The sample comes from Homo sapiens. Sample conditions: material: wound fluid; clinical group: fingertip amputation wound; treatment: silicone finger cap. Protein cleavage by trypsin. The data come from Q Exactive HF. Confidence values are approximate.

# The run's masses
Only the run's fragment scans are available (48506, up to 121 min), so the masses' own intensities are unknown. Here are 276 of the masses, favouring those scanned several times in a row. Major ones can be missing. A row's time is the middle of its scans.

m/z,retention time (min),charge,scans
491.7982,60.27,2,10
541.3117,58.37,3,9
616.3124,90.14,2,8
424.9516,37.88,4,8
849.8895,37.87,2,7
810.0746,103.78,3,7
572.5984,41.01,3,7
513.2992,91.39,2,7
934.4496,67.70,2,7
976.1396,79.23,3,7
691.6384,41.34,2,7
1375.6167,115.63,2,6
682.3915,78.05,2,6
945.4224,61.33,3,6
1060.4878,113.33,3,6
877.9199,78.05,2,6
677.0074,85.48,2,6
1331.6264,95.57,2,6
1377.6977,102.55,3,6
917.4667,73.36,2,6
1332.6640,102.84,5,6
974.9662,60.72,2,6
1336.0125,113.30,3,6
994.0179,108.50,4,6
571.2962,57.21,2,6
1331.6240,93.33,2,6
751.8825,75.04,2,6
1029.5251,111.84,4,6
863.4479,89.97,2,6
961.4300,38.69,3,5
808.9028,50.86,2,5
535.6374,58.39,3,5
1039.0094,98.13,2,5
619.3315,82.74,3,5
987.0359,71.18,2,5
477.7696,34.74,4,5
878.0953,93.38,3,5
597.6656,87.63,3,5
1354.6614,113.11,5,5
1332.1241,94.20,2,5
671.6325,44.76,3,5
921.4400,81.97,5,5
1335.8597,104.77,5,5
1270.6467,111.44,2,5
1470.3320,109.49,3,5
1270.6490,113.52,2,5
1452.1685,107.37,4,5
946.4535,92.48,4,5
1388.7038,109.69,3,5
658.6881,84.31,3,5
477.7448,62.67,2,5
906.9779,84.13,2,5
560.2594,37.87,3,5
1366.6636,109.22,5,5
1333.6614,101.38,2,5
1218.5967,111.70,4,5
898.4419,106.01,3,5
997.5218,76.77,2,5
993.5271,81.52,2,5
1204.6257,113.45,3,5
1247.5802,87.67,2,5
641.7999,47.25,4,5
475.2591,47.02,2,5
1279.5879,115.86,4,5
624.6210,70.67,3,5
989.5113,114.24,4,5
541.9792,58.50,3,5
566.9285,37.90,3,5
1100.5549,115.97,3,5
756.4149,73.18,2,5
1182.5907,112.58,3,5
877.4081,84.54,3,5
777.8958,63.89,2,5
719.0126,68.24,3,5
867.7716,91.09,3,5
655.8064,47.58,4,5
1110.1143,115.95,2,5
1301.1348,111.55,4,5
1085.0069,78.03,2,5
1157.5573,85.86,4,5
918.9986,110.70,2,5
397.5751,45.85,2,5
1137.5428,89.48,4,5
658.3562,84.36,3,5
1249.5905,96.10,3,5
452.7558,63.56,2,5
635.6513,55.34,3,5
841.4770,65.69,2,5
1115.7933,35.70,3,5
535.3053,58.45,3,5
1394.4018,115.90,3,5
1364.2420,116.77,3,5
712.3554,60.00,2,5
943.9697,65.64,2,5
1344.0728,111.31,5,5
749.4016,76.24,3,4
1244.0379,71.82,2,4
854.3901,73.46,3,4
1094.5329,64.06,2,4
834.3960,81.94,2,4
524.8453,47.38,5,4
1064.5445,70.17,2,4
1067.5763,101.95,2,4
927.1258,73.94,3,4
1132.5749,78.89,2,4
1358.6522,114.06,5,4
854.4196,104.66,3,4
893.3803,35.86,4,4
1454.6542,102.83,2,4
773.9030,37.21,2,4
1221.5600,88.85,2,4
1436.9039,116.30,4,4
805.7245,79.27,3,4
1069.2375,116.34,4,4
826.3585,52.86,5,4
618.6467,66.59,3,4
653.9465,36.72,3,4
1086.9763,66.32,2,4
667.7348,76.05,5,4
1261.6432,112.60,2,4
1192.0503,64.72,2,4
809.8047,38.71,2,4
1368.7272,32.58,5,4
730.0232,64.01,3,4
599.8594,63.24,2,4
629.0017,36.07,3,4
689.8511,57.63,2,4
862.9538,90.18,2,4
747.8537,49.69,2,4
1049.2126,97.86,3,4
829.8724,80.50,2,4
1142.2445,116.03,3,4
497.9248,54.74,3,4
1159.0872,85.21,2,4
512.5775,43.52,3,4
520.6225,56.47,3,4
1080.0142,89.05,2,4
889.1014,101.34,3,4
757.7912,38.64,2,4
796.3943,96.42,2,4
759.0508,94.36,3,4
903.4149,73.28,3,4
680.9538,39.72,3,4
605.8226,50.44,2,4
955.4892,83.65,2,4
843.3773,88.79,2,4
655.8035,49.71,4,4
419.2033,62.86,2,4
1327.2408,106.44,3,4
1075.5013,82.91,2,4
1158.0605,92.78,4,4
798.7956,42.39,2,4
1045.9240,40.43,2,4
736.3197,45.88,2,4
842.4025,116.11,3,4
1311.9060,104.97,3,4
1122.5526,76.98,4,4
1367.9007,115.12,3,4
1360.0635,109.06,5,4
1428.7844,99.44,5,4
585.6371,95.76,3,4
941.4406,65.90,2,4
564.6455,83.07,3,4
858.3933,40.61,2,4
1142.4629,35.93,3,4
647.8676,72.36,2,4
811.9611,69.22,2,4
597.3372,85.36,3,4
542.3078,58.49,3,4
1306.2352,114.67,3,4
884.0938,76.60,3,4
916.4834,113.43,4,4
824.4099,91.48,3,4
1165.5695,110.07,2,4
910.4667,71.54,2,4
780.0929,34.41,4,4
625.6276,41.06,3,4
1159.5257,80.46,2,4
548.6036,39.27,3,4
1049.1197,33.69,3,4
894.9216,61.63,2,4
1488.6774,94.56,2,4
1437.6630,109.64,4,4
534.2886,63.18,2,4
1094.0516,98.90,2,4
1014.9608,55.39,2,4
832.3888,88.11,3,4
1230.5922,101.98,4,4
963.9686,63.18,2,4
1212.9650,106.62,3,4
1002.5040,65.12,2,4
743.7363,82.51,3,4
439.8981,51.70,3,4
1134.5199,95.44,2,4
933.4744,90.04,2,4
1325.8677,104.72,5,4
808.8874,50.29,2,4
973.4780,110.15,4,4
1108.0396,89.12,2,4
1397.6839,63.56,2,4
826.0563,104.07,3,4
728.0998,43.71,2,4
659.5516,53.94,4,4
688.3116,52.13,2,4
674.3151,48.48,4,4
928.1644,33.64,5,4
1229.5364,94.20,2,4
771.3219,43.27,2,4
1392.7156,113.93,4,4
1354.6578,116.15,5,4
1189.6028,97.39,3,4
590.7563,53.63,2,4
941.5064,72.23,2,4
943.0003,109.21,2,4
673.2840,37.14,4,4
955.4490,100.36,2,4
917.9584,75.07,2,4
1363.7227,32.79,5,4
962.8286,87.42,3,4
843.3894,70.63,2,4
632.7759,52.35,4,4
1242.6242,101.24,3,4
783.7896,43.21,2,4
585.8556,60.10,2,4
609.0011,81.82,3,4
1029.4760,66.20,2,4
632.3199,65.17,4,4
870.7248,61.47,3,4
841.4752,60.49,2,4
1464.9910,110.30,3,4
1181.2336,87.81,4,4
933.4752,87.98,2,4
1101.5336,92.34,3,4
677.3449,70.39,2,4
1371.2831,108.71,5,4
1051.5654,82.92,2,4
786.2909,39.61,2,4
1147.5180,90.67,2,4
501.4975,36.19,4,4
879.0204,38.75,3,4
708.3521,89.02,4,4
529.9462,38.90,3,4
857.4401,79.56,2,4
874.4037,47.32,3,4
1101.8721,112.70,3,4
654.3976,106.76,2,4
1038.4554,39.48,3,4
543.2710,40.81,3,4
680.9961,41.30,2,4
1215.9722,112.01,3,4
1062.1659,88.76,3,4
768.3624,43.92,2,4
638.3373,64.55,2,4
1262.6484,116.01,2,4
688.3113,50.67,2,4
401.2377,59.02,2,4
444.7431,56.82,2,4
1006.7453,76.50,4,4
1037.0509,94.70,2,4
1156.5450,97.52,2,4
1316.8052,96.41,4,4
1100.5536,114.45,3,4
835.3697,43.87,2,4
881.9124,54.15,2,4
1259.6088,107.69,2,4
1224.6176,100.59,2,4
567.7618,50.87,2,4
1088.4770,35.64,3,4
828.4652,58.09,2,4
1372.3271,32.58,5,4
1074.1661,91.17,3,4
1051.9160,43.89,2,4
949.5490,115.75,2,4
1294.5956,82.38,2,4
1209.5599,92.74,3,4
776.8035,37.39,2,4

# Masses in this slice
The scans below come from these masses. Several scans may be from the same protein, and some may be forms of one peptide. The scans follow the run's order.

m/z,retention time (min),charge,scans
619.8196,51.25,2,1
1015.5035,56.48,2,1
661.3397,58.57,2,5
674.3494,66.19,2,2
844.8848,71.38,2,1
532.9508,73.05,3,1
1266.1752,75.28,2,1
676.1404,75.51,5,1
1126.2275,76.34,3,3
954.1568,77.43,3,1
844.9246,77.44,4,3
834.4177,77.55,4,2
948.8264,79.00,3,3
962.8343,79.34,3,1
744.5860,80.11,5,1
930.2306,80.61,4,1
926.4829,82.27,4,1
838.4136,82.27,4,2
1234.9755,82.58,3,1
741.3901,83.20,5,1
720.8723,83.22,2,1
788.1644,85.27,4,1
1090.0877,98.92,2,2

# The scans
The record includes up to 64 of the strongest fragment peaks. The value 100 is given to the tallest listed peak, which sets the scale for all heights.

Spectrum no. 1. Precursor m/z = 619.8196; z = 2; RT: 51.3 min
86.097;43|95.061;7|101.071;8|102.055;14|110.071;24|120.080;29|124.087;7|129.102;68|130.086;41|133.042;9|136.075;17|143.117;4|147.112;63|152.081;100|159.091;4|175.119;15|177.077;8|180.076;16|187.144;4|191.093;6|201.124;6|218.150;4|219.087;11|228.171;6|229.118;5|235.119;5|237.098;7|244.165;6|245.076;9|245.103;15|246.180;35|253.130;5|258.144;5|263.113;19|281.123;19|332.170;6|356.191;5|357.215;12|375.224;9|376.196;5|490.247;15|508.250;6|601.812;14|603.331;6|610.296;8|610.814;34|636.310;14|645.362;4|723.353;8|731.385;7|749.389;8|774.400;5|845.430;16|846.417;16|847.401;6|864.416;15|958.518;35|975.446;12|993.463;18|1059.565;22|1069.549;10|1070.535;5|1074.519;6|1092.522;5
Peak assignments: 147.11 y(1) +K, 246.18 y(2) +V, 375.22 y(3) +E, 490.25 y(4) +D, 603.33 y(5) +I, 731.39 y(6) +Q, 845.43 y(7) +N, 958.52 y(8) +L, 1059.57 y(9) +T, 180.08 b(1) +[Acetyl]-H, 281.12 b(2) +T, 508.25 b(4) +LN, 636.31 b(5) +Q, 749.39 b(6) +I, 864.42 b(7) +D, 993.46 b(8) +E, 1092.52 b(9) +V, 129.10 y(1)-H2O, 130.09 y(1)-NH3, 228.17 y(2)-H2O, 357.22 y(3)-H2O, 263.11 b(2)-H2O, 376.20 b(3)-H2O, 846.42 b(7)-H2O, 847.40 b(7)-NH3, 975.45 b(8)-H2O, 1074.52 b(9)-H2O, 152.08 a(1), 253.13 a(2), 610.81 parent-H2O++, 201.12 int ID-CO, 229.12 int ID, 245.08 int DE, 356.19 int LNQ, 86.10 imm(L/I), 101.07 imm(Q), 102.06 imm(E), 110.07 imm(H)
ID: [Acetyl]-HTLNQIDEVK
ID confidence: 85%
Other possibilities: another sequence or form (confidence 15%)

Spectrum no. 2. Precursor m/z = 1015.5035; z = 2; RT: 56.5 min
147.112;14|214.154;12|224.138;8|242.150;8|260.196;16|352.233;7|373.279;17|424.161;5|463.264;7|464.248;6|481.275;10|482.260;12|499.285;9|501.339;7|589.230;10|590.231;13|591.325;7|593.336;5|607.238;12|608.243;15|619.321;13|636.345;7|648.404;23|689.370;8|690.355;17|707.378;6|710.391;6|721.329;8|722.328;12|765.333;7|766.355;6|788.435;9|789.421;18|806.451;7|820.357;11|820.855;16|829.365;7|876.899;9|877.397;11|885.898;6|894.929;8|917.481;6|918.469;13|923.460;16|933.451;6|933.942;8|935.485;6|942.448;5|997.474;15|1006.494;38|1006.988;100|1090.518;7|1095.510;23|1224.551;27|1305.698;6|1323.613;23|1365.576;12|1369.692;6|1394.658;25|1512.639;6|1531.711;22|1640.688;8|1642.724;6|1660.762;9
Peak assignments: 147.11 y(1) +K, 260.20 y(2) +L, 373.28 y(3) +L, 501.34 y(4) +Q, 648.40 y(5) +F, 923.46 y(7) +C[Carbamidomethyl]D, 1095.51 y(9) +GD, 1224.55 y(10) +E, 1323.61 y(11) +V, 1394.66 y(12) +A, 1531.71 y(13) +H, 766.36 y(13)++, 1660.76 y(14) +E, 894.93 y(15)++ +K, 242.15 b(2) +QL, 499.29 b(4) +KE, 636.35 b(5) +H, 707.38 b(6) +A, 806.45 b(7) +V, 935.49 b(8) +E, 765.33 b(13)++, 829.37 b(14)++ +Q, 885.90 b(15)++ +L, 942.45 b(16)++ +L, 224.14 b(2)-H2O, 352.23 b(3)-H2O, 481.28 b(4)-H2O, 482.26 b(4)-NH3, 619.32 b(5)-NH3, 689.37 b(6)-H2O, 690.36 b(6)-NH3, 788.44 b(7)-H2O, 789.42 b(7)-NH3, 917.48 b(8)-H2O, 918.47 b(8)-NH3, 1090.52 b(10)-NH3, 1365.58 b(12)-NH3, 1512.64 b(13)-NH3, 1640.69 b(14)-NH3, 820.36 b(14)-H2O++, 820.86 b(14)-NH3++, 876.90 b(15)-H2O++, 877.40 b(15)-NH3++, 933.45 b(16)-H2O++, 933.94 b(16)-NH3++, 214.15 a(2), 1006.49 parent-H2O++, 1006.99 parent-NH3++
ID: QLKEHAVEGDC[Carbamidomethyl]DFQLLK
ID confidence: 99%

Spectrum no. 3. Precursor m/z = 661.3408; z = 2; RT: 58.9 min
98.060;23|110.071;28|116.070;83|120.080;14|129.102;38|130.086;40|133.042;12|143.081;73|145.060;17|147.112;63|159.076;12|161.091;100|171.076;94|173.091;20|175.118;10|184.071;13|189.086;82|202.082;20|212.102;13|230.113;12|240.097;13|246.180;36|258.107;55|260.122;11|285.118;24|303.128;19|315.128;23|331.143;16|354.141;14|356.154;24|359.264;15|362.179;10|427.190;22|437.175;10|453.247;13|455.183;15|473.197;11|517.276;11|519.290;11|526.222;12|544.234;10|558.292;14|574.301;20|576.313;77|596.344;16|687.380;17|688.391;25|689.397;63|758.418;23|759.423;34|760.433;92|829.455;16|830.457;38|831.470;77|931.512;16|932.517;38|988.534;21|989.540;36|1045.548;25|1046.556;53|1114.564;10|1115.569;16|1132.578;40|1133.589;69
Peak assignments: 147.11 y(1) +K, 246.18 y(2) +V, 359.26 y(3) +L, 519.29 y(4) +C[Carbamidomethyl], 576.31 y(5) +G, 689.40 y(6) +L, 760.43 y(7) +A, 831.47 y(8) +A, 932.52 y(9) +T, 989.54 y(10) +G, 1046.56 y(11) +G, 1133.59 y(12) +S, 189.09 b(2) +ST, 129.10 y(1)-H2O, 130.09 y(1)-NH3, 1115.57 y(12)-H2O, 558.29 y(12)-H2O++, 171.08 b(2)-H2O, 258.11 b(3)-H2O, 315.13 b(4)-H2O, 473.20 b(6)-H2O, 544.23 b(7)-H2O, 161.09 a(2), 143.08 int AA, 145.06 int SG, 159.08 int GT, 173.09 int TA, 184.07 int SGG-H2O, 202.08 int SGG, 212.10 int GTA-H2O, 230.11 int GTA, 303.13 int TSGG, 331.14 int LGC[Carbamidomethyl], 133.04 imm(C(cam))
ID: STSGGTAALGC[Carbamidomethyl]LVK
ID confidence: 99%

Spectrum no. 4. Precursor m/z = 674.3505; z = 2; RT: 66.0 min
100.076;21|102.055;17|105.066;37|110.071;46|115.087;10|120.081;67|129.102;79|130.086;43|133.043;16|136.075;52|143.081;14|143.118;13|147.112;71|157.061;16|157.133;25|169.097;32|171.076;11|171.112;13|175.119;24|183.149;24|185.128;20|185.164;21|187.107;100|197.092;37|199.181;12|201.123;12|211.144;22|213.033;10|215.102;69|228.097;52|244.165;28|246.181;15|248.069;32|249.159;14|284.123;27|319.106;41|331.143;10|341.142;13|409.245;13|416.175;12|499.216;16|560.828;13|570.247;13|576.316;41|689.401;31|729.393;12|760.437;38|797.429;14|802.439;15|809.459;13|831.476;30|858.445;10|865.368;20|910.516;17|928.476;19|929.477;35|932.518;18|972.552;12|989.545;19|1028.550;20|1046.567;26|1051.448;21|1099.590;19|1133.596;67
Compared with scan 3, this peptide measures about 26.02 Da heavier. Recurring here: scan 3's y(5), y(6), y(7), y(8), y(9), y(10), y(11) and y(12). Shifted by that mass: scan 3's b(2) to 215.10.
Peak assignments: 147.11 y(1) +K, 246.18 y(2) +V, 576.32 y(5) +GC[Carbamidomethyl]L, 689.40 y(6) +L, 760.44 y(7) +A, 831.48 y(8) +A, 932.52 y(9) +T, 989.55 y(10) +G, 1046.57 y(11) +G, 1133.60 y(12) +S, 215.10 b(2) +[Delta:H(2)C(2)]-ST, 416.18 b(5) +SGG, 129.10 y(1)-H2O, 130.09 y(1)-NH3, 1028.55 y(11)-H2O, 197.09 b(2)-H2O, 284.12 b(3)-H2O, 341.14 b(4)-H2O, 499.22 b(6)-H2O, 570.25 b(7)-H2O, 187.11 a(2), 115.09 int AA-CO, 143.08 int AA, 143.12 int LG-CO, 157.13 int AL-CO, 171.11 int LG, 185.13 int AL, 331.14 int LGC[Carbamidomethyl], 133.04 imm(C(cam))
ID: [Delta:H(2)C(2)]-STSGGTAALGC[Carbamidomethyl]LVK
ID confidence: 85%
Other possibilities: another sequence or form (confidence 15%)

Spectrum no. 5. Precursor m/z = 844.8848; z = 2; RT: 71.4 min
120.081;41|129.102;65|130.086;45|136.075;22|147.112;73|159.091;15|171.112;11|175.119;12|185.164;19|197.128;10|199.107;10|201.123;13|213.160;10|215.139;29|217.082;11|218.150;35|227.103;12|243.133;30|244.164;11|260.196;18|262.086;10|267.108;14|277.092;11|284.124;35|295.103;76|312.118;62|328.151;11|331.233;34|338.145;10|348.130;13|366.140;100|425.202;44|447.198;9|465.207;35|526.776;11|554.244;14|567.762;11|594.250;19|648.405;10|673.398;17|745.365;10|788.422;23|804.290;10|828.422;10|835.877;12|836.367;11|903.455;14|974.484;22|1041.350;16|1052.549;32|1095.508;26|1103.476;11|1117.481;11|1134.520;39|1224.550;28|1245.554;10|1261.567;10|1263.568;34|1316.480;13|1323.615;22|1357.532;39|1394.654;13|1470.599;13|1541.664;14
Against scan 2, this peptide measures about 341.24 Da lighter. Shared peaks include that scan's y(1), y(2), y(5), y(9), y(10), y(11) and y(12). Moved by the same mass: scan 2's b(5) to 295.10 (b(2) here), b(6) to 366.14 (b(3) here), b(7) to 465.21 (b(4) here), b(8) to 594.25 (b(5) here).
Peak assignments: 147.11 y(1) +K, 260.20 y(2) +L, 648.41 y(5) +FQL, 1095.51 y(9), 1224.55 y(10) +E, 1323.62 y(11) +V, 1394.65 y(12) +A, 295.10 b(2) +[Formyl]-EH, 366.14 b(3) +A, 465.21 b(4) +V, 594.25 b(5) +E, 1041.35 b(9), 1316.48 b(11) +FQ, 129.10 y(1)-H2O, 130.09 y(1)-NH3, 277.09 b(2)-H2O, 348.13 b(3)-H2O, 447.20 b(4)-H2O, 267.11 a(2), 338.15 a(3), 835.88 parent-H2O++, 836.37 parent-NH3++, 171.11 int AV, 120.08 imm(F)
ID: [Formyl]-EHAVEGDC[Carbamidomethyl]DFQLLK
ID confidence: 85%
Other possibilities: another sequence or form (confidence 15%)

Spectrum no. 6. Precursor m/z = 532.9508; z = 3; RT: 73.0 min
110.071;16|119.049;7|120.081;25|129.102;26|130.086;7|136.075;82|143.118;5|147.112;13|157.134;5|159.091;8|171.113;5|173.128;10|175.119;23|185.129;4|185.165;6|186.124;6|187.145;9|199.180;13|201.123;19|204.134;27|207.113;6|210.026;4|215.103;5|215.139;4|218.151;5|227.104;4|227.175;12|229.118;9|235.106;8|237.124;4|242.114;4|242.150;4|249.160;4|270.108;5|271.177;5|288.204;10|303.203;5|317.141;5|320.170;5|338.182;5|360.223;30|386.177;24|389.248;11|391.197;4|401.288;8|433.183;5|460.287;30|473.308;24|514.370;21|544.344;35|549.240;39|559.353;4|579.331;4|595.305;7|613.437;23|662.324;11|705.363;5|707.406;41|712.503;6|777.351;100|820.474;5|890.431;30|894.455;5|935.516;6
Peak assignments: 147.11 y(1) +K, 204.13 y(2) +G, 303.20 y(3) +V, 360.22 y(4) +G, 473.31 y(5) +I, 544.34 y(6) +A, 707.41 y(7) +Y, 935.52 y(9) +DI, 386.18 b(3) +RND, 549.24 b(4) +Y, 662.32 b(5) +L, 777.35 b(6) +D, 890.43 b(7) +I, 129.10 y(1)-H2O, 130.09 y(1)-NH3, 186.12 y(2)-H2O, 143.12 int IG-CO, 157.13 int AI-CO, 171.11 int IG, 185.13 int AI, 201.12 int LD-CO, 207.11 int YA-CO, 229.12 int LD, 235.11 int YA, 242.15 int AIG, 136.08 imm(Y)
ID: RNDYLDIYAIGVGK
ID confidence: 99%

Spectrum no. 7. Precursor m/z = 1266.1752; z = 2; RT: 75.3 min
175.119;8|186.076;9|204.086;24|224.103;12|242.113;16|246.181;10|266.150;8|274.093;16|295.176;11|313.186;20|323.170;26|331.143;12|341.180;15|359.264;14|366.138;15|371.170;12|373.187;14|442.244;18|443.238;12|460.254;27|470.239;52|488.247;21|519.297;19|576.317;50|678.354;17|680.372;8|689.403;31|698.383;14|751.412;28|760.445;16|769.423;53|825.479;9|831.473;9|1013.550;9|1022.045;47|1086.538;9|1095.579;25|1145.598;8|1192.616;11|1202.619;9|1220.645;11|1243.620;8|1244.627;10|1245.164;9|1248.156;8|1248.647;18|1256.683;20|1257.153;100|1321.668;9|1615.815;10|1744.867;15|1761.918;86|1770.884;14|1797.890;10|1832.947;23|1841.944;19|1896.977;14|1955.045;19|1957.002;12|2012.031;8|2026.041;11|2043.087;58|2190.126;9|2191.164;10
Compared with scan 3, this peptide measures about 1209.67 Da heavier. The peaks in common include scan 3's y(2), y(3), y(4), y(5), y(6), y(7) and y(8).
Peak assignments: 246.18 y(2) +VK, 359.26 y(3) +L, 519.30 y(4) +C[Carbamidomethyl], 576.32 y(5) +G, 689.40 y(6) +L, 760.45 y(7) +A, 831.47 y(8) +A, 1321.67 y(14), 2191.16 y(22), 242.11 b(3) +GPS, 341.18 b(4) +V, 488.25 b(5) +F, 698.38 b(7) +PL, 769.42 b(8) +A, 1013.55 y(21)-H2O++, 224.10 b(3)-H2O, 323.17 b(4)-H2O, 470.24 b(5)-H2O, 680.37 b(7)-H2O, 751.41 b(8)-H2O, 313.19 a(4), 460.25 a(5), 1257.15 parent-H2O++, 331.14 int LGC[Carbamidomethyl], 373.19 int C[Carbamidomethyl]LV
ID: GPSVFPLAPSSK[Trimethyl]STSGGTAALGC[Carbamidomethyl]LVK
ID confidence: 85%
Other possibilities: another sequence or form (confidence 15%)

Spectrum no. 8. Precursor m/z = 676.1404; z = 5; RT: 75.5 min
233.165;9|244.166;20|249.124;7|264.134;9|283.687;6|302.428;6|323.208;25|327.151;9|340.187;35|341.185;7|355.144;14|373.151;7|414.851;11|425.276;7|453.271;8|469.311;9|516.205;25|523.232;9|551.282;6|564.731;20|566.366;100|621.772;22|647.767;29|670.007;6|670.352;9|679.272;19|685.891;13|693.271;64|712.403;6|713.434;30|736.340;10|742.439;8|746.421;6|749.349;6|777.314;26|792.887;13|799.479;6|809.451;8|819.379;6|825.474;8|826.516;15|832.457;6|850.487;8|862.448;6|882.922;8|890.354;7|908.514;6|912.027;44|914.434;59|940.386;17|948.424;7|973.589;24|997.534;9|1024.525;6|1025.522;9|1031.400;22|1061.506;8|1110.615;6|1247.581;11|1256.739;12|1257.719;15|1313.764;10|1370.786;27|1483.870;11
Peak assignments: 244.17 y(2) +PK, 469.31 y(4) +PK, 566.37 y(5) +P, 283.69 y(5)++, 713.43 y(6) +F, 826.52 y(7) +L, 973.59 y(8) +F, 1256.74 y(11) +PSV, 1313.76 y(12) +G, 1370.79 y(13) +G, 685.89 y(13)++, 1483.87 y(14) +L, 742.44 y(14)++, 912.03 y(17)++ +PEL, 323.21 int PPK, 340.19 int PEL, 341.19 int GPSV, 355.14 int C[Carbamidomethyl]PP, 453.27 int PELL, 523.23 int PPC[Carbamidomethyl]PA
ID: SC[Carbamidomethyl]DK[Trimethyl]THTC[Carbamidomethyl]PPC[Carbamidomethyl]PAPELLGGPSVFLFPPKPK
ID confidence: 35%
Other possibilities: another sequence or form (confidence 65%)

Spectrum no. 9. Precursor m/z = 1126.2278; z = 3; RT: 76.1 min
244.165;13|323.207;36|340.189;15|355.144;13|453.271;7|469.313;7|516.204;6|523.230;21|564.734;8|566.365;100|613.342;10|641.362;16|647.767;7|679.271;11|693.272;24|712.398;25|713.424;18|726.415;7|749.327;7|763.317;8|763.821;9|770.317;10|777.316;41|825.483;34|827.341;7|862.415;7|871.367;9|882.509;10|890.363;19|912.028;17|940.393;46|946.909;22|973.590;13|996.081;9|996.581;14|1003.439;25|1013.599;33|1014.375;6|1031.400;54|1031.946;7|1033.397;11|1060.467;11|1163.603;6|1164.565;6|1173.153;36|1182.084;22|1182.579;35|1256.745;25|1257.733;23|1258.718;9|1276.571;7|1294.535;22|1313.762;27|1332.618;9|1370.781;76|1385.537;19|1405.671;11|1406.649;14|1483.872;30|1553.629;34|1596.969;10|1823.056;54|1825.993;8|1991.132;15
Peak assignments: 244.17 y(2) +PK, 469.31 y(4) +PK, 566.37 y(5) +P, 713.42 y(6) +F, 973.59 y(8) +FL, 1256.75 y(11) +PSV, 1313.76 y(12) +G, 1370.78 y(13) +G, 1483.87 y(14) +L, 1596.97 y(15) +L, 1823.06 y(17) +PE, 912.03 y(17)++, 1991.13 y(19) +PA, 996.08 y(19)++, 1173.15 y(22)++ +PPC[Carbamidomethyl], 1332.62 b(24)++, 516.20 b(4)-NH3, 323.21 int PPK, 340.19 int PEL, 355.14 int C[Carbamidomethyl]PP, 453.27 int PELL, 523.23 int PPC[Carbamidomethyl]PA, 996.58 y(19)++ isotope
ID: SC[Carbamidomethyl]DK[Trimethyl]THTC[Carbamidomethyl]PPC[Carbamidomethyl]PAPELLGGPSVFLFPPKPK
ID confidence: 35%
Other possibilities: another sequence or form (confidence 65%)

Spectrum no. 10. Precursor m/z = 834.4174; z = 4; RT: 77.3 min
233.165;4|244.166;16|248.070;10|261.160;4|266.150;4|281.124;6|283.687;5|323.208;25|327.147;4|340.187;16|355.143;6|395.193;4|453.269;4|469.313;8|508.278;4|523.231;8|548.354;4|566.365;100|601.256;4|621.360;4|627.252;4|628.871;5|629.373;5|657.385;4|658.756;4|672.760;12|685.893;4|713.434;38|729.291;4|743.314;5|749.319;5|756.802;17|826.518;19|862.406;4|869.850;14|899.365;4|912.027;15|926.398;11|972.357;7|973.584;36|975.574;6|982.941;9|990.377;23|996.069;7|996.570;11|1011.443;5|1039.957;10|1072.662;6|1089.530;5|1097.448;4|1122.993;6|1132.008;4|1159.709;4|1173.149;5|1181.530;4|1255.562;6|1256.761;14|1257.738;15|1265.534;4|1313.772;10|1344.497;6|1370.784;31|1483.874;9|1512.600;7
Peak assignments: 244.17 y(2) +PK, 469.31 y(4) +PK, 566.37 y(5) +P, 283.69 y(5)++, 713.43 y(6) +F, 826.52 y(7) +L, 973.58 y(8) +F, 1072.66 y(9) +V, 1256.76 y(11) +PS, 628.87 y(11)++, 1313.77 y(12) +G, 657.39 y(12)++, 1370.78 y(13) +G, 685.89 y(13)++, 1483.87 y(14) +L, 912.03 y(17)++ +PEL, 996.07 y(19)++ +PA, 1173.15 y(22)++ +PPC[Carbamidomethyl], 248.07 b(2) +SC[Carbamidomethyl], 729.29 b(6), 990.38 b(8) +TC[Carbamidomethyl], 1344.50 b(11) +PPC[Carbamidomethyl], 672.76 b(11)++, 1512.60 b(13) +PA, 756.80 b(13)++, 869.85 b(15)++ +PE, 926.40 b(16)++ +L, 982.94 b(17)++ +L, 1011.44 b(18)++ +G, 1039.96 b(19)++ +G, 1132.01 b(21)++ +PS, 1181.53 b(22)++ +V, 972.36 b(8)-H2O, 1122.99 b(21)-H2O++, 233.17 int FL-CO, 261.16 int FL, 266.15 int PAP, 323.21 int PPK, 340.19 int PEL, 355.14 int C[Carbamidomethyl]PP, 395.19 int PAPE, 453.27 int PELL, 508.28 int PAPEL, 523.23 int PPC[Carbamidomethyl]PA, 621.36 int PAPELL, 629.37 y(11)++ isotope, 996.57 y(19)++ isotope
ID: SC[Carbamidomethyl]DKTHTC[Carbamidomethyl]PPC[Carbamidomethyl]PAPELLGGPSVFLFPPKPK
ID confidence: 99%

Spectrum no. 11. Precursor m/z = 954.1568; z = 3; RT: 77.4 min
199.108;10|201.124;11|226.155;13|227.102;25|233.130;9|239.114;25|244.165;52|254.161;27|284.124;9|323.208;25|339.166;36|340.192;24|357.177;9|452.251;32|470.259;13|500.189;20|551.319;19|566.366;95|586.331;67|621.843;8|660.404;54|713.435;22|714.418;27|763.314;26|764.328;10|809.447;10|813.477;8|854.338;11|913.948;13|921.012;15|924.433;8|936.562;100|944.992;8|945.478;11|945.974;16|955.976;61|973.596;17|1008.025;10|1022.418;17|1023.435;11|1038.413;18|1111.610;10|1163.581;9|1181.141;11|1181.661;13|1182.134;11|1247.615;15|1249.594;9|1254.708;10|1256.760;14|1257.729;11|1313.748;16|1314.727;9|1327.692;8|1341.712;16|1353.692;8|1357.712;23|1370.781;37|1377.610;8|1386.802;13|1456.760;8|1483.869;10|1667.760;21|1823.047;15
Peak assignments: 244.17 y(2) +PK, 566.37 y(5) +PPK, 713.44 y(6) +F, 973.60 y(8) +FL, 1313.75 y(12), 1370.78 y(13) +G, 1483.87 y(14) +L, 1823.05 y(17) +PEL, 1181.14 y(22)++, 239.11 b(2) +TH, 500.19 b(4) +TC[Carbamidomethyl], 854.34 b(7) +PPC[Carbamidomethyl], 1038.41 b(9) +P[Oxidation]A, 1377.61 b(12) +PEL, 226.16 y(2)-H2O, 323.21 int PPK
ID: THTC[Carbamidomethyl]PPC[Carbamidomethyl]P[Oxidation]APELLGGPSVFLFPPKPK
ID confidence: 25%
Other possibilities: another sequence or form (confidence 75%)

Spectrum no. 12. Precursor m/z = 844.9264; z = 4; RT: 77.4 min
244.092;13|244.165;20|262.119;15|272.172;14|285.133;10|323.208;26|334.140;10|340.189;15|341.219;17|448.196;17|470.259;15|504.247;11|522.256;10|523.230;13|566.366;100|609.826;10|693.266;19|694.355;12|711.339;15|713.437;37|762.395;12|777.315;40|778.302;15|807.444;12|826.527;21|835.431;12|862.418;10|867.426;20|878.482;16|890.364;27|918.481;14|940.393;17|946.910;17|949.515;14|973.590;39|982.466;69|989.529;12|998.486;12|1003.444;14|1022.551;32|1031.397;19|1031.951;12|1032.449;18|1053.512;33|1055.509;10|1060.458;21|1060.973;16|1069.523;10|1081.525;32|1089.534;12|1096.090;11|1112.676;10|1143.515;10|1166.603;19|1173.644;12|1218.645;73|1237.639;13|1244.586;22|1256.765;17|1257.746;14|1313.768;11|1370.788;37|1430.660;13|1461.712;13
Peak assignments: 244.17 y(2) +PK, 566.37 y(5) +PPK, 713.44 y(6) +F, 826.53 y(7) +L, 973.59 y(8) +F, 1256.77 y(11) +PSV, 1313.77 y(12) +G, 1370.79 y(13) +G, 1060.97 b(19)++, 323.21 int PPK, 340.19 int PEL, 341.22 int LLGG
ID: SC[Carbamidomethyl]DK[Trimethyl]THTC[Carbamidomethyl]PPC[Carbamidomethyl]PAPELLGGPSVFLFPPKPK
ID confidence: 30%
Other possibilities: another sequence or form (confidence 70%)

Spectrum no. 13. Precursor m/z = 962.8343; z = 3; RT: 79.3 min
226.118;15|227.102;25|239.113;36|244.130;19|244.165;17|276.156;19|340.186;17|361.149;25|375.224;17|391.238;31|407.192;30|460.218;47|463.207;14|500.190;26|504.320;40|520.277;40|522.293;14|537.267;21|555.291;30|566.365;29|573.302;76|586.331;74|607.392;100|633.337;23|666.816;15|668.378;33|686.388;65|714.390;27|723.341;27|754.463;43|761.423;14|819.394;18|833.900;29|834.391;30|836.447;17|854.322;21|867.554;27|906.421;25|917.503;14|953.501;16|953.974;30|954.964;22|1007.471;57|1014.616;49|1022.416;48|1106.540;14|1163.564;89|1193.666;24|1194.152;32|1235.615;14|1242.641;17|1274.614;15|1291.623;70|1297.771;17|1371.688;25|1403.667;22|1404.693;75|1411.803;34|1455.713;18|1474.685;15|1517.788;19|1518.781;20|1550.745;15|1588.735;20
Peak assignments: -
ID: unknown

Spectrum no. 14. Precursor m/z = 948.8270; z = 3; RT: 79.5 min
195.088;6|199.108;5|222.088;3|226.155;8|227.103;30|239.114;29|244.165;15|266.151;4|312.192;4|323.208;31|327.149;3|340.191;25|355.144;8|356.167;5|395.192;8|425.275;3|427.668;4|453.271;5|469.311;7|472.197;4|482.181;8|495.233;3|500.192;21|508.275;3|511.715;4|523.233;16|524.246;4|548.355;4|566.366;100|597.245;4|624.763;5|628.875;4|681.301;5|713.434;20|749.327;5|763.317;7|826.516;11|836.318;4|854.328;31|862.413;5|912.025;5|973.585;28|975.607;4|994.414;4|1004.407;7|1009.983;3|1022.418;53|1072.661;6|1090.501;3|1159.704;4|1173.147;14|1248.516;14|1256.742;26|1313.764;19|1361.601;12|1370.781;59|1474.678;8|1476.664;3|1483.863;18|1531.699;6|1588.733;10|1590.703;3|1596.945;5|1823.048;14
Against scan 10, the neutral mass is about 490.18 Da lighter. Shared peaks include that scan's y(9), y(11), y(11)++, y(12), y(13), y(14), y(17)++ and y(22)++. Moved by the same mass, divided by the ion's charge: that scan's b(6) to 239.11 (b(2) here), b(8) to 500.19 (b(4) here), b(11) to 854.33 (b(7) here), b(11)++ to 427.67 (b(7)++ here), b(13) to 1022.42 (b(9) here).
Peak assignments: 244.17 y(2) +PK, 469.31 y(4) +PK, 566.37 y(5) +P, 713.43 y(6) +F, 826.52 y(7) +L, 973.59 y(8) +F, 1072.66 y(9) +V, 1256.74 y(11) +PS, 628.88 y(11)++, 1313.76 y(12) +G, 1370.78 y(13) +G, 1483.86 y(14) +L, 1596.95 y(15) +L, 1823.05 y(17) +PE, 912.03 y(17)++, 1173.15 y(22)++, 239.11 b(2) +TH, 500.19 b(4) +TC[Carbamidomethyl], 597.25 b(5) +P, 854.33 b(7) +PC[Carbamidomethyl], 427.67 b(7)++, 1022.42 b(9) +PA, 511.72 b(9)++, 1248.52 b(11) +PE, 624.76 b(11)++, 1361.60 b(12) +L, 681.30 b(12)++, 1474.68 b(13) +L, 1531.70 b(14) +G, 1588.73 b(15) +G, 1009.98 b(19)++, 226.16 y(2)-H2O, 482.18 b(4)-H2O, 836.32 b(7)-H2O, 1004.41 b(9)-H2O, 472.20 a(4), 199.11 int PE-CO, 227.10 int PE, 266.15 int PAP, 323.21 int PPK, 355.14 int C[Carbamidomethyl]PP, 395.19 int PAPE, 453.27 int PELL, 508.28 int PAPEL, 523.23 int PPC[Carbamidomethyl]PA
ID: THTC[Carbamidomethyl]PPC[Carbamidomethyl]PAPELLGGPSVFLFPPKPK
ID confidence: 99%

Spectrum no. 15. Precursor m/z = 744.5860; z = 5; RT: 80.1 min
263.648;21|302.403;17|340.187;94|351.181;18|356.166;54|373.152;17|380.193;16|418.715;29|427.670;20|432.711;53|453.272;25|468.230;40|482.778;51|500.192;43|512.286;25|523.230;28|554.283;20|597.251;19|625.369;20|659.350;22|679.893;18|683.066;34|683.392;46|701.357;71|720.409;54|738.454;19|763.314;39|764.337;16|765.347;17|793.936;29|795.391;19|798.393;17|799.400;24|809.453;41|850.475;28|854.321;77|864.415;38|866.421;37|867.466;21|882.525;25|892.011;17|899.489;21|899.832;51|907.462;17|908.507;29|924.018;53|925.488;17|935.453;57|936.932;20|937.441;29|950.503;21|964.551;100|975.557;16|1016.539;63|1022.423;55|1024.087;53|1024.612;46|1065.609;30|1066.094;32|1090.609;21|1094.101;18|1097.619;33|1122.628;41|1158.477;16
Peak assignments: -
ID: none found

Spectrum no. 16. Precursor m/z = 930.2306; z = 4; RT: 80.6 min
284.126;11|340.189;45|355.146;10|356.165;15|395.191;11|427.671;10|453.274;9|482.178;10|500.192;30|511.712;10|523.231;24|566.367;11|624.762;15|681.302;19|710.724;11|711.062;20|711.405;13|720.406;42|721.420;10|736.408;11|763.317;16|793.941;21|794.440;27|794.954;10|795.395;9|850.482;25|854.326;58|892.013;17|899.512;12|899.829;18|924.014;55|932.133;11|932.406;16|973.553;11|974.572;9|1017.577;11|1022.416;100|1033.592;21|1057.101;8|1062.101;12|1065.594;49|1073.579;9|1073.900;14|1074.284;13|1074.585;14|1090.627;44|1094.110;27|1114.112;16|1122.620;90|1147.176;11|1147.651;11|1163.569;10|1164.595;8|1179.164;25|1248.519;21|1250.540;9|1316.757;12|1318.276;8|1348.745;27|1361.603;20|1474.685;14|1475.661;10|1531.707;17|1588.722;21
Peak assignments: 720.41 y(12)++, 793.94 y(13)++ +F, 850.48 y(14)++ +L, 924.01 y(15)++ +F, 973.55 y(16)++ +V, 1065.59 y(18)++ +PS, 710.72 y(18)+++, 1094.11 y(19)++ +G, 1122.62 y(20)++ +G, 1179.16 y(21)++ +L, 1348.75 y(24)++ +PEL, 899.51 y(24)+++, 1073.58 y(29)+++, 500.19 b(4), 854.33 b(7) +PPC[Carbamidomethyl], 427.67 b(7)++, 1022.42 b(9) +PA, 511.71 b(9)++, 1248.52 b(11) +PE, 624.76 b(11)++, 1361.60 b(12) +L, 681.30 b(12)++, 1474.69 b(13) +L, 1531.71 b(14) +G, 1588.72 b(15) +G, 711.41 y(12)-H2O++, 1114.11 y(20)-NH3++, 482.18 b(4)-H2O, 340.19 int PEL, 355.15 int C[Carbamidomethyl]PP, 395.19 int PAPE, 453.27 int PELL, 523.23 int PPC[Carbamidomethyl]PA, 711.06 y(18)+++ isotope, 794.44 y(13)++ isotope
ID: THTC[Carbamidomethyl]PPC[Carbamidomethyl]PAPELLGGPSVFLFPPKPKDTLM[Carbamidomethyl]ISR
ID confidence: 20%
Other possibilities: THTC[Carbamidomethyl]PPC[Carbamidomethyl]PAPELLGGPSVFLFPPKPK[Carbamidomethyl]DTLMISR (confidence 5%); THTC[Carbamidomethyl]PPC[Carbamidomethyl]PAPELLGGPSVFLFPPK[Carbamidomethyl]PKDTLMISR (confidence 5%); another sequence or form (confidence 70%)
Too few site-determining ions to place the modification firmly.

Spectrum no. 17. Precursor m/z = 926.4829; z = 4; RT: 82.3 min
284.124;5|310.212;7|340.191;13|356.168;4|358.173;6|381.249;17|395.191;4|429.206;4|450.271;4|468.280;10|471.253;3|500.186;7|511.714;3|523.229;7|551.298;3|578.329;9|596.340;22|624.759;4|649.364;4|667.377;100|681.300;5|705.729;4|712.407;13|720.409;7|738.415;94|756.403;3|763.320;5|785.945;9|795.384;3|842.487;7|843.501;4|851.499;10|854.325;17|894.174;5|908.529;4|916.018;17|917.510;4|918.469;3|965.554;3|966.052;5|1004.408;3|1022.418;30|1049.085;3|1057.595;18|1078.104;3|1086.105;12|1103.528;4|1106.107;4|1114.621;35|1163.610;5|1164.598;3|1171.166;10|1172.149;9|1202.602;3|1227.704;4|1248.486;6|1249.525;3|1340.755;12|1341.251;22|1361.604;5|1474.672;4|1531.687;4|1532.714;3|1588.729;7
Peak assignments: 720.41 y(6), 966.05 y(16)++, 705.73 y(18)+++ +PS, 1341.25 y(24)++, 500.19 b(4), 854.33 b(7) +PPC[Carbamidomethyl], 1022.42 b(9) +PA, 511.71 b(9)++, 624.76 b(11)++ +PE, 1361.60 b(12) +L, 681.30 b(12)++, 1474.67 b(13) +L, 1531.69 b(14) +G, 1588.73 b(15) +G, 1049.09 y(18)-H2O++, 1078.10 y(19)-NH3++, 1106.11 y(20)-H2O++, 1004.41 b(9)-H2O, 395.19 int PAPE, 523.23 int PPC[Carbamidomethyl]PA
ID: THTC[Carbamidomethyl]PPC[Carbamidomethyl]PAPELLGGPSVFLFPPKPK[Trimethyl]DTLMISR
ID confidence: 20%
Other possibilities: THTC[Carbamidomethyl]PPC[Carbamidomethyl]PAPELLGGPSVFLFPPK[Trimethyl]PKDTLMISR (confidence 15%); another sequence or form (confidence 65%)
Too few site-determining ions to place the modification firmly.

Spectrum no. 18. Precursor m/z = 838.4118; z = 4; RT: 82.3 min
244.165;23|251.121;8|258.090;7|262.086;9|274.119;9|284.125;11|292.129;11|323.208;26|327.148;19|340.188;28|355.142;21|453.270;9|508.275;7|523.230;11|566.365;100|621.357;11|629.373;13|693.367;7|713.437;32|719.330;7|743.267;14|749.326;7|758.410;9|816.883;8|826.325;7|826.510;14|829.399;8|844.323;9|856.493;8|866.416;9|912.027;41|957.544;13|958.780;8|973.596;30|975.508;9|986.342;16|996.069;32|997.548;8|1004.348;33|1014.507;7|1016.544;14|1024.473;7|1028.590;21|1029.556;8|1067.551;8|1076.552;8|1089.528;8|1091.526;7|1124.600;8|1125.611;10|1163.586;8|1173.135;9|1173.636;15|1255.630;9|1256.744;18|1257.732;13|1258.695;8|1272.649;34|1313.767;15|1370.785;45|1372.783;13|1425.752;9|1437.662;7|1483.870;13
Peak assignments: 244.17 y(2) +PK, 566.37 y(5) +PPK, 713.44 y(6) +F, 826.51 y(7) +L, 973.60 y(8) +F, 1256.74 y(11) +PSV, 1313.77 y(12) +G, 1370.79 y(13) +G, 1483.87 y(14) +L, 912.03 y(17)++ +PEL, 996.07 y(19)++ +PA, 1124.60 y(21)++ +PC[Carbamidomethyl], 1173.14 y(22)++ +P, 323.21 int PPK, 340.19 int PEL, 355.14 int C[Carbamidomethyl]PP, 453.27 int PELL, 508.28 int PAPEL, 523.23 int PPC[Carbamidomethyl]PA, 621.36 int PAPELL, 1173.64 y(22)++ isotope
ID: SC[Carbamidomethyl]DKTH[Oxidation]TC[Carbamidomethyl]PPC[Carbamidomethyl]PAPELLGGPSVFLFPPKPK
ID confidence: 30%
Other possibilities: another sequence or form (confidence 70%)

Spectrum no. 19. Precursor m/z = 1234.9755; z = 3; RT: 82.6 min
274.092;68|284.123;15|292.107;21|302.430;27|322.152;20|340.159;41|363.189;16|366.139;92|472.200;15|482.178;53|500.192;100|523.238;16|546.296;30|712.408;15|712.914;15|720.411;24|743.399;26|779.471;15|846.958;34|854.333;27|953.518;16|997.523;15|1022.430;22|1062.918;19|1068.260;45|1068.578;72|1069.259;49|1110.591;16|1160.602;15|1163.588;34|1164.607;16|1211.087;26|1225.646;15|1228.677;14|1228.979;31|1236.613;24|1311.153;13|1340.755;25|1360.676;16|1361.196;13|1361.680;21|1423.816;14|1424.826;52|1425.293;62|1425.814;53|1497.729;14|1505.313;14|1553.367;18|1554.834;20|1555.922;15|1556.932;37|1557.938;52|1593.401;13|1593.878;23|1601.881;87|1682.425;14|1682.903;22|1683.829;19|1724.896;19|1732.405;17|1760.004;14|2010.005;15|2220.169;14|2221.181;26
Peak assignments: 720.41 y(6), 1424.83 y(12), 712.91 y(12)++, 1425.29 y(26)++, 1505.31 y(27)++ +C[Carbamidomethyl], 340.16 b(3) +THT, 500.19 b(4) +C[Carbamidomethyl], 854.33 b(7) +PPC[Carbamidomethyl], 1022.43 b(9) +PA, 1593.88 y(29)-NH3++, 322.15 b(3)-H2O, 482.18 b(4)-H2O, 472.20 a(4), 1228.98 parent-H2O+++
ID: THTC[Carbamidomethyl]PPC[Carbamidomethyl]PAPELLGGPSVFLFPPKPK[Trimethyl]DTLMISR
ID confidence: 20%
Other possibilities: THTC[Carbamidomethyl]PPC[Carbamidomethyl]PAPELLGGPSVFLFPPK[Trimethyl]PKDTLMISR (confidence 20%); another sequence or form (confidence 60%)
Too few site-determining ions to place the modification firmly.

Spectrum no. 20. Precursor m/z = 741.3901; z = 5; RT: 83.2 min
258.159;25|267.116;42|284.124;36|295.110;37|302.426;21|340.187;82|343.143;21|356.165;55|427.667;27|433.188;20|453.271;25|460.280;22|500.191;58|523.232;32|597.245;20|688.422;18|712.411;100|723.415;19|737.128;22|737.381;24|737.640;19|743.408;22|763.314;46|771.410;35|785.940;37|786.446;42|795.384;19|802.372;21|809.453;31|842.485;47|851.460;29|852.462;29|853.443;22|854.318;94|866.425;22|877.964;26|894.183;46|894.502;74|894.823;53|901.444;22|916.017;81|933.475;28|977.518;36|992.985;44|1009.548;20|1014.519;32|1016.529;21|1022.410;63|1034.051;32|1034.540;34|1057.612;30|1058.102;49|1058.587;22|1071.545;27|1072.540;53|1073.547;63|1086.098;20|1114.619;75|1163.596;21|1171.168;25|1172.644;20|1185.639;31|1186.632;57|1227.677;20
Peak assignments: 786.45 y(13)++, 1058.10 y(18)++, 894.50 y(24)+++, 500.19 b(4), 597.25 b(5) +P, 854.32 b(7) +PC[Carbamidomethyl], 427.67 b(7)++, 1022.41 b(9) +PA
ID: THTC[Carbamidomethyl]PPC[Carbamidomethyl]PAPELLGGPSVFLFPPKPK[Trimethyl]DTLMISR
ID confidence: 20%
Other possibilities: THTC[Carbamidomethyl]PPC[Carbamidomethyl]PAPELLGGPSVFLFPPK[Trimethyl]PKDTLMISR (confidence 15%); another sequence or form (confidence 65%)
Too few site-determining ions to place the modification firmly.

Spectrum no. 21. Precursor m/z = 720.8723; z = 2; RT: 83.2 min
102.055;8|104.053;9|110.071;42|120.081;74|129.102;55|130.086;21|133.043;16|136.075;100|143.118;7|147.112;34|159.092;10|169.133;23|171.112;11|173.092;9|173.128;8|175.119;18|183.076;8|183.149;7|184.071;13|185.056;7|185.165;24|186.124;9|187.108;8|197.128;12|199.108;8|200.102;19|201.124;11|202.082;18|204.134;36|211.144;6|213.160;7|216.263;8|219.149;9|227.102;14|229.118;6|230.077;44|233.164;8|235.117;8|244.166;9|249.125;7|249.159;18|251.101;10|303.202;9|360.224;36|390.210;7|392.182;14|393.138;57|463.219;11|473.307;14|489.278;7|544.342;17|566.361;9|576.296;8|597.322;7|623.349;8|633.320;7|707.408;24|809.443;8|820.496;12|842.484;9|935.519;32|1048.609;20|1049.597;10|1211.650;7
Compared with scan 6, the neutral mass is about 156.10 Da lighter. Shared peaks include that scan's y(1), y(2), y(3), y(4), y(5), y(6), y(7) and y(9). Moved by the same mass: scan 6's b(3) to 230.08 (b(2) here), b(4) to 393.14 (b(3) here).
Peak assignments: 147.11 y(1) +K, 204.13 y(2) +G, 303.20 y(3) +V, 360.22 y(4) +G, 473.31 y(5) +I, 544.34 y(6) +A, 707.41 y(7) +Y, 820.50 y(8) +I, 935.52 y(9) +D, 1048.61 y(10) +L, 230.08 b(2) +ND, 393.14 b(3) +Y, 129.10 y(1)-H2O, 130.09 y(1)-NH3, 186.12 y(2)-H2O, 187.11 y(2)-NH3, 202.08 a(2), 143.12 int IG-CO, 171.11 int IG, 201.12 int LD-CO, 229.12 int LD, 392.18 int DYL, 463.22 int DIYA, 136.08 imm(Y)
ID: NDYLDIYAIGVGK
ID confidence: 99%

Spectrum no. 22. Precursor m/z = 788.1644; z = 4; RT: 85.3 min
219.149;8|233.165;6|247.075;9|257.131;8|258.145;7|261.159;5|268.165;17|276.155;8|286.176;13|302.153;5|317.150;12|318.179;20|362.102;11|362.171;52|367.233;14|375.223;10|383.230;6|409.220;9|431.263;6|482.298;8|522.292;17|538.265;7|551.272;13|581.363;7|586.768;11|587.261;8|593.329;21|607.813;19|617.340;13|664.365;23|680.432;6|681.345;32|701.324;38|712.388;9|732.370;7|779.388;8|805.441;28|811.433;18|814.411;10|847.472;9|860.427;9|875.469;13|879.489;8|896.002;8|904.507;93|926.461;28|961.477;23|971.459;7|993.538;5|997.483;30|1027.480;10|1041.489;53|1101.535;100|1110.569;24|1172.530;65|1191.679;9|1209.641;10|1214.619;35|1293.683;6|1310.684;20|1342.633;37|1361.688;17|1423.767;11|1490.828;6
Peak assignments: 993.54 y(8), 247.08 y(2)-NH3
ID: WTQAVHC[Carbamidomethyl]ARNIVLSFM[Oxidation]LLLLLLNYNM
ID confidence: 35%
Other possibilities: another sequence or form (confidence 65%)

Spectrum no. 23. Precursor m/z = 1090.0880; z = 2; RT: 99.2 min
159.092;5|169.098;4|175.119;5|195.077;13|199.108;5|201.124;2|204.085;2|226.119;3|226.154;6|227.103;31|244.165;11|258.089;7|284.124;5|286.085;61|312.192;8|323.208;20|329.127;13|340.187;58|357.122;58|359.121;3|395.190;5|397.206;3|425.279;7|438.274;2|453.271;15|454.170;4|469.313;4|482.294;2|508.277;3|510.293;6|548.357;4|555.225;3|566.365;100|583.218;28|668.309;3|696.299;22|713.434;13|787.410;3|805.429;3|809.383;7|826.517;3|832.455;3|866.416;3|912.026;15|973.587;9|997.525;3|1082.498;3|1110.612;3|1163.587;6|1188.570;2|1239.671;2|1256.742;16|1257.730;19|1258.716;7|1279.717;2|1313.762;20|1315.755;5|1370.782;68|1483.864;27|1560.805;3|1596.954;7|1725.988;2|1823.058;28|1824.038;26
Relative to scan 14, the neutral mass is about 665.30 Da lighter. The peaks in common include that scan's y(8), y(11), y(12), y(13), y(14), y(15), y(17) and y(17)++. Moved by the same mass: scan 14's b(9) to 357.12 (b(3) here), b(11) to 583.22 (b(5) here), b(12) to 696.30 (b(6) here), b(13) to 809.38 (b(7) here).
Peak assignments: 244.17 y(2) +PK, 469.31 y(4) +PK, 566.37 y(5) +P, 713.43 y(6) +F, 826.52 y(7) +L, 973.59 y(8) +F, 1256.74 y(11) +PSV, 1313.76 y(12) +G, 1370.78 y(13) +G, 1483.86 y(14) +L, 1596.95 y(15) +L, 1725.99 y(16) +E, 1823.06 y(17) +P, 912.03 y(17)++, 286.09 b(2) +[Formyl]-C[Carbamidomethyl]P, 357.12 b(3) +A, 583.22 b(5) +PE, 696.30 b(6) +L, 809.38 b(7) +L, 226.15 y(2)-H2O, 1188.57 b(12)-H2O, 258.09 a(2), 329.13 a(3), 555.23 a(5), 668.31 a(6), 169.10 int PA, 199.11 int PE-CO, 227.10 int PE, 323.21 int PPK, 340.19 int PEL, 395.19 int PAPE, 453.27 int PELL, 508.28 int PAPEL, 510.29 int PELLG
ID: [Formyl]-C[Carbamidomethyl]PAPELLGGPSVFLFPPKPK
ID confidence: 90%

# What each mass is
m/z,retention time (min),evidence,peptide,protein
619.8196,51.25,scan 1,[Acetyl]-HTLNQIDEVK,AHSG
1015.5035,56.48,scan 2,QLKEHAVEGDC[Carbamidomethyl]DFQLLK,AHSG
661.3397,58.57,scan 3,STSGGTAALGC[Carbamidomethyl]LVK,Immunoglobulin gamma-1 heavy chain (P0DOX5) (or a close relative)
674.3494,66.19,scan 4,[Delta:H(2)C(2)]-STSGGTAALGC[Carbamidomethyl]LVK,Immunoglobulin gamma-1 heavy chain (P0DOX5) (or a close relative)
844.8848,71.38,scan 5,[Formyl]-EHAVEGDC[Carbamidomethyl]DFQLLK,AHSG
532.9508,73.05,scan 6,RNDYLDIYAIGVGK,C2
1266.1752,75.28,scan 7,GPSVFPLAPSSK[Trimethyl]STSGGTAALGC[Carbamidomethyl]LVK,Immunoglobulin gamma-1 heavy chain (P0DOX5) (or a close relative)
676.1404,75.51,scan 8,SC[Carbamidomethyl]DK[Trimethyl]THTC[Carbamidomethyl]PPC[Carbamidomethyl]PAPELLGGPSVFLFPPKPK (only a guess),"Immunoglobulin gamma-1 heavy chain (P0DOX5) (or a close relative), if the peptide is right"
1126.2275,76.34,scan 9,SC[Carbamidomethyl]DK[Trimethyl]THTC[Carbamidomethyl]PPC[Carbamidomethyl]PAPELLGGPSVFLFPPKPK (only a guess),"Immunoglobulin gamma-1 heavy chain (P0DOX5) (or a close relative), if the peptide is right"
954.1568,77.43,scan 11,THTC[Carbamidomethyl]PPC[Carbamidomethyl]P[Oxidation]APELLGGPSVFLFPPKPK (only a guess),"Immunoglobulin gamma-1 heavy chain (P0DOX5) (or a close relative), if the peptide is right"
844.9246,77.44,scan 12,SC[Carbamidomethyl]DK[Trimethyl]THTC[Carbamidomethyl]PPC[Carbamidomethyl]PAPELLGGPSVFLFPPKPK (only a guess),"Immunoglobulin gamma-1 heavy chain (P0DOX5) (or a close relative), if the peptide is right"
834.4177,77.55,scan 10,SC[Carbamidomethyl]DKTHTC[Carbamidomethyl]PPC[Carbamidomethyl]PAPELLGGPSVFLFPPKPK,Immunoglobulin gamma-1 heavy chain (P0DOX5) (or a close relative)
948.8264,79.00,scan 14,THTC[Carbamidomethyl]PPC[Carbamidomethyl]PAPELLGGPSVFLFPPKPK,Immunoglobulin gamma-1 heavy chain (P0DOX5) (or a close relative)
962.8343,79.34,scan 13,not assigned,-
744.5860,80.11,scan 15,not assigned,-
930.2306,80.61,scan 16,THTC[Carbamidomethyl]PPC[Carbamidomethyl]PAPELLGGPSVFLFPPKPKDTLM[Carbamidomethyl]ISR (only a guess),"Immunoglobulin gamma-1 heavy chain (P0DOX5) (or a close relative), if the peptide is right"
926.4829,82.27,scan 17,THTC[Carbamidomethyl]PPC[Carbamidomethyl]PAPELLGGPSVFLFPPKPK[Trimethyl]DTLMISR (only a guess),"Immunoglobulin gamma-1 heavy chain (P0DOX5) (or a close relative), if the peptide is right"
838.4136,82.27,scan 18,SC[Carbamidomethyl]DKTH[Oxidation]TC[Carbamidomethyl]PPC[Carbamidomethyl]PAPELLGGPSVFLFPPKPK (only a guess),"Immunoglobulin gamma-1 heavy chain (P0DOX5) (or a close relative), if the peptide is right"
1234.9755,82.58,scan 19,THTC[Carbamidomethyl]PPC[Carbamidomethyl]PAPELLGGPSVFLFPPKPK[Trimethyl]DTLMISR (only a guess),"Immunoglobulin gamma-1 heavy chain (P0DOX5) (or a close relative), if the peptide is right"
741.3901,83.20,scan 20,THTC[Carbamidomethyl]PPC[Carbamidomethyl]PAPELLGGPSVFLFPPKPK[Trimethyl]DTLMISR (only a guess),"Immunoglobulin gamma-1 heavy chain (P0DOX5) (or a close relative), if the peptide is right"
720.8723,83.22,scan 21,NDYLDIYAIGVGK,C2
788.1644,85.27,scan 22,WTQAVHC[Carbamidomethyl]ARNIVLSFM[Oxidation]LLLLLLNYNM (only a guess),-
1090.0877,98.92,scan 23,[Formyl]-C[Carbamidomethyl]PAPELLGGPSVFLFPPKPK,Immunoglobulin gamma-1 heavy chain (P0DOX5) (or a close relative)

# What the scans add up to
- Scans 1, 2 and 5: 3 peptides of Alpha-2-HS-glycoprotein (AHSG, P02765). These scans cover residues 58-67 and 104-120 of its 367 residues.
- Scans 3, 4, 7, 10, 14 and 23: 5 peptides of Immunoglobulin gamma-1 heavy chain (P0DOX5). These scans cover residues 124-149 and 221-250 of its 449 residues. Each could also come from a close relative. Scans 8, 9, 11, 12, 16, 17, 18, 19 and 20 may belong here too.
- Scans 6 and 21: 2 peptides of Complement C2 (C2, P06681). These scans cover residues 402-415 of its 752 residues.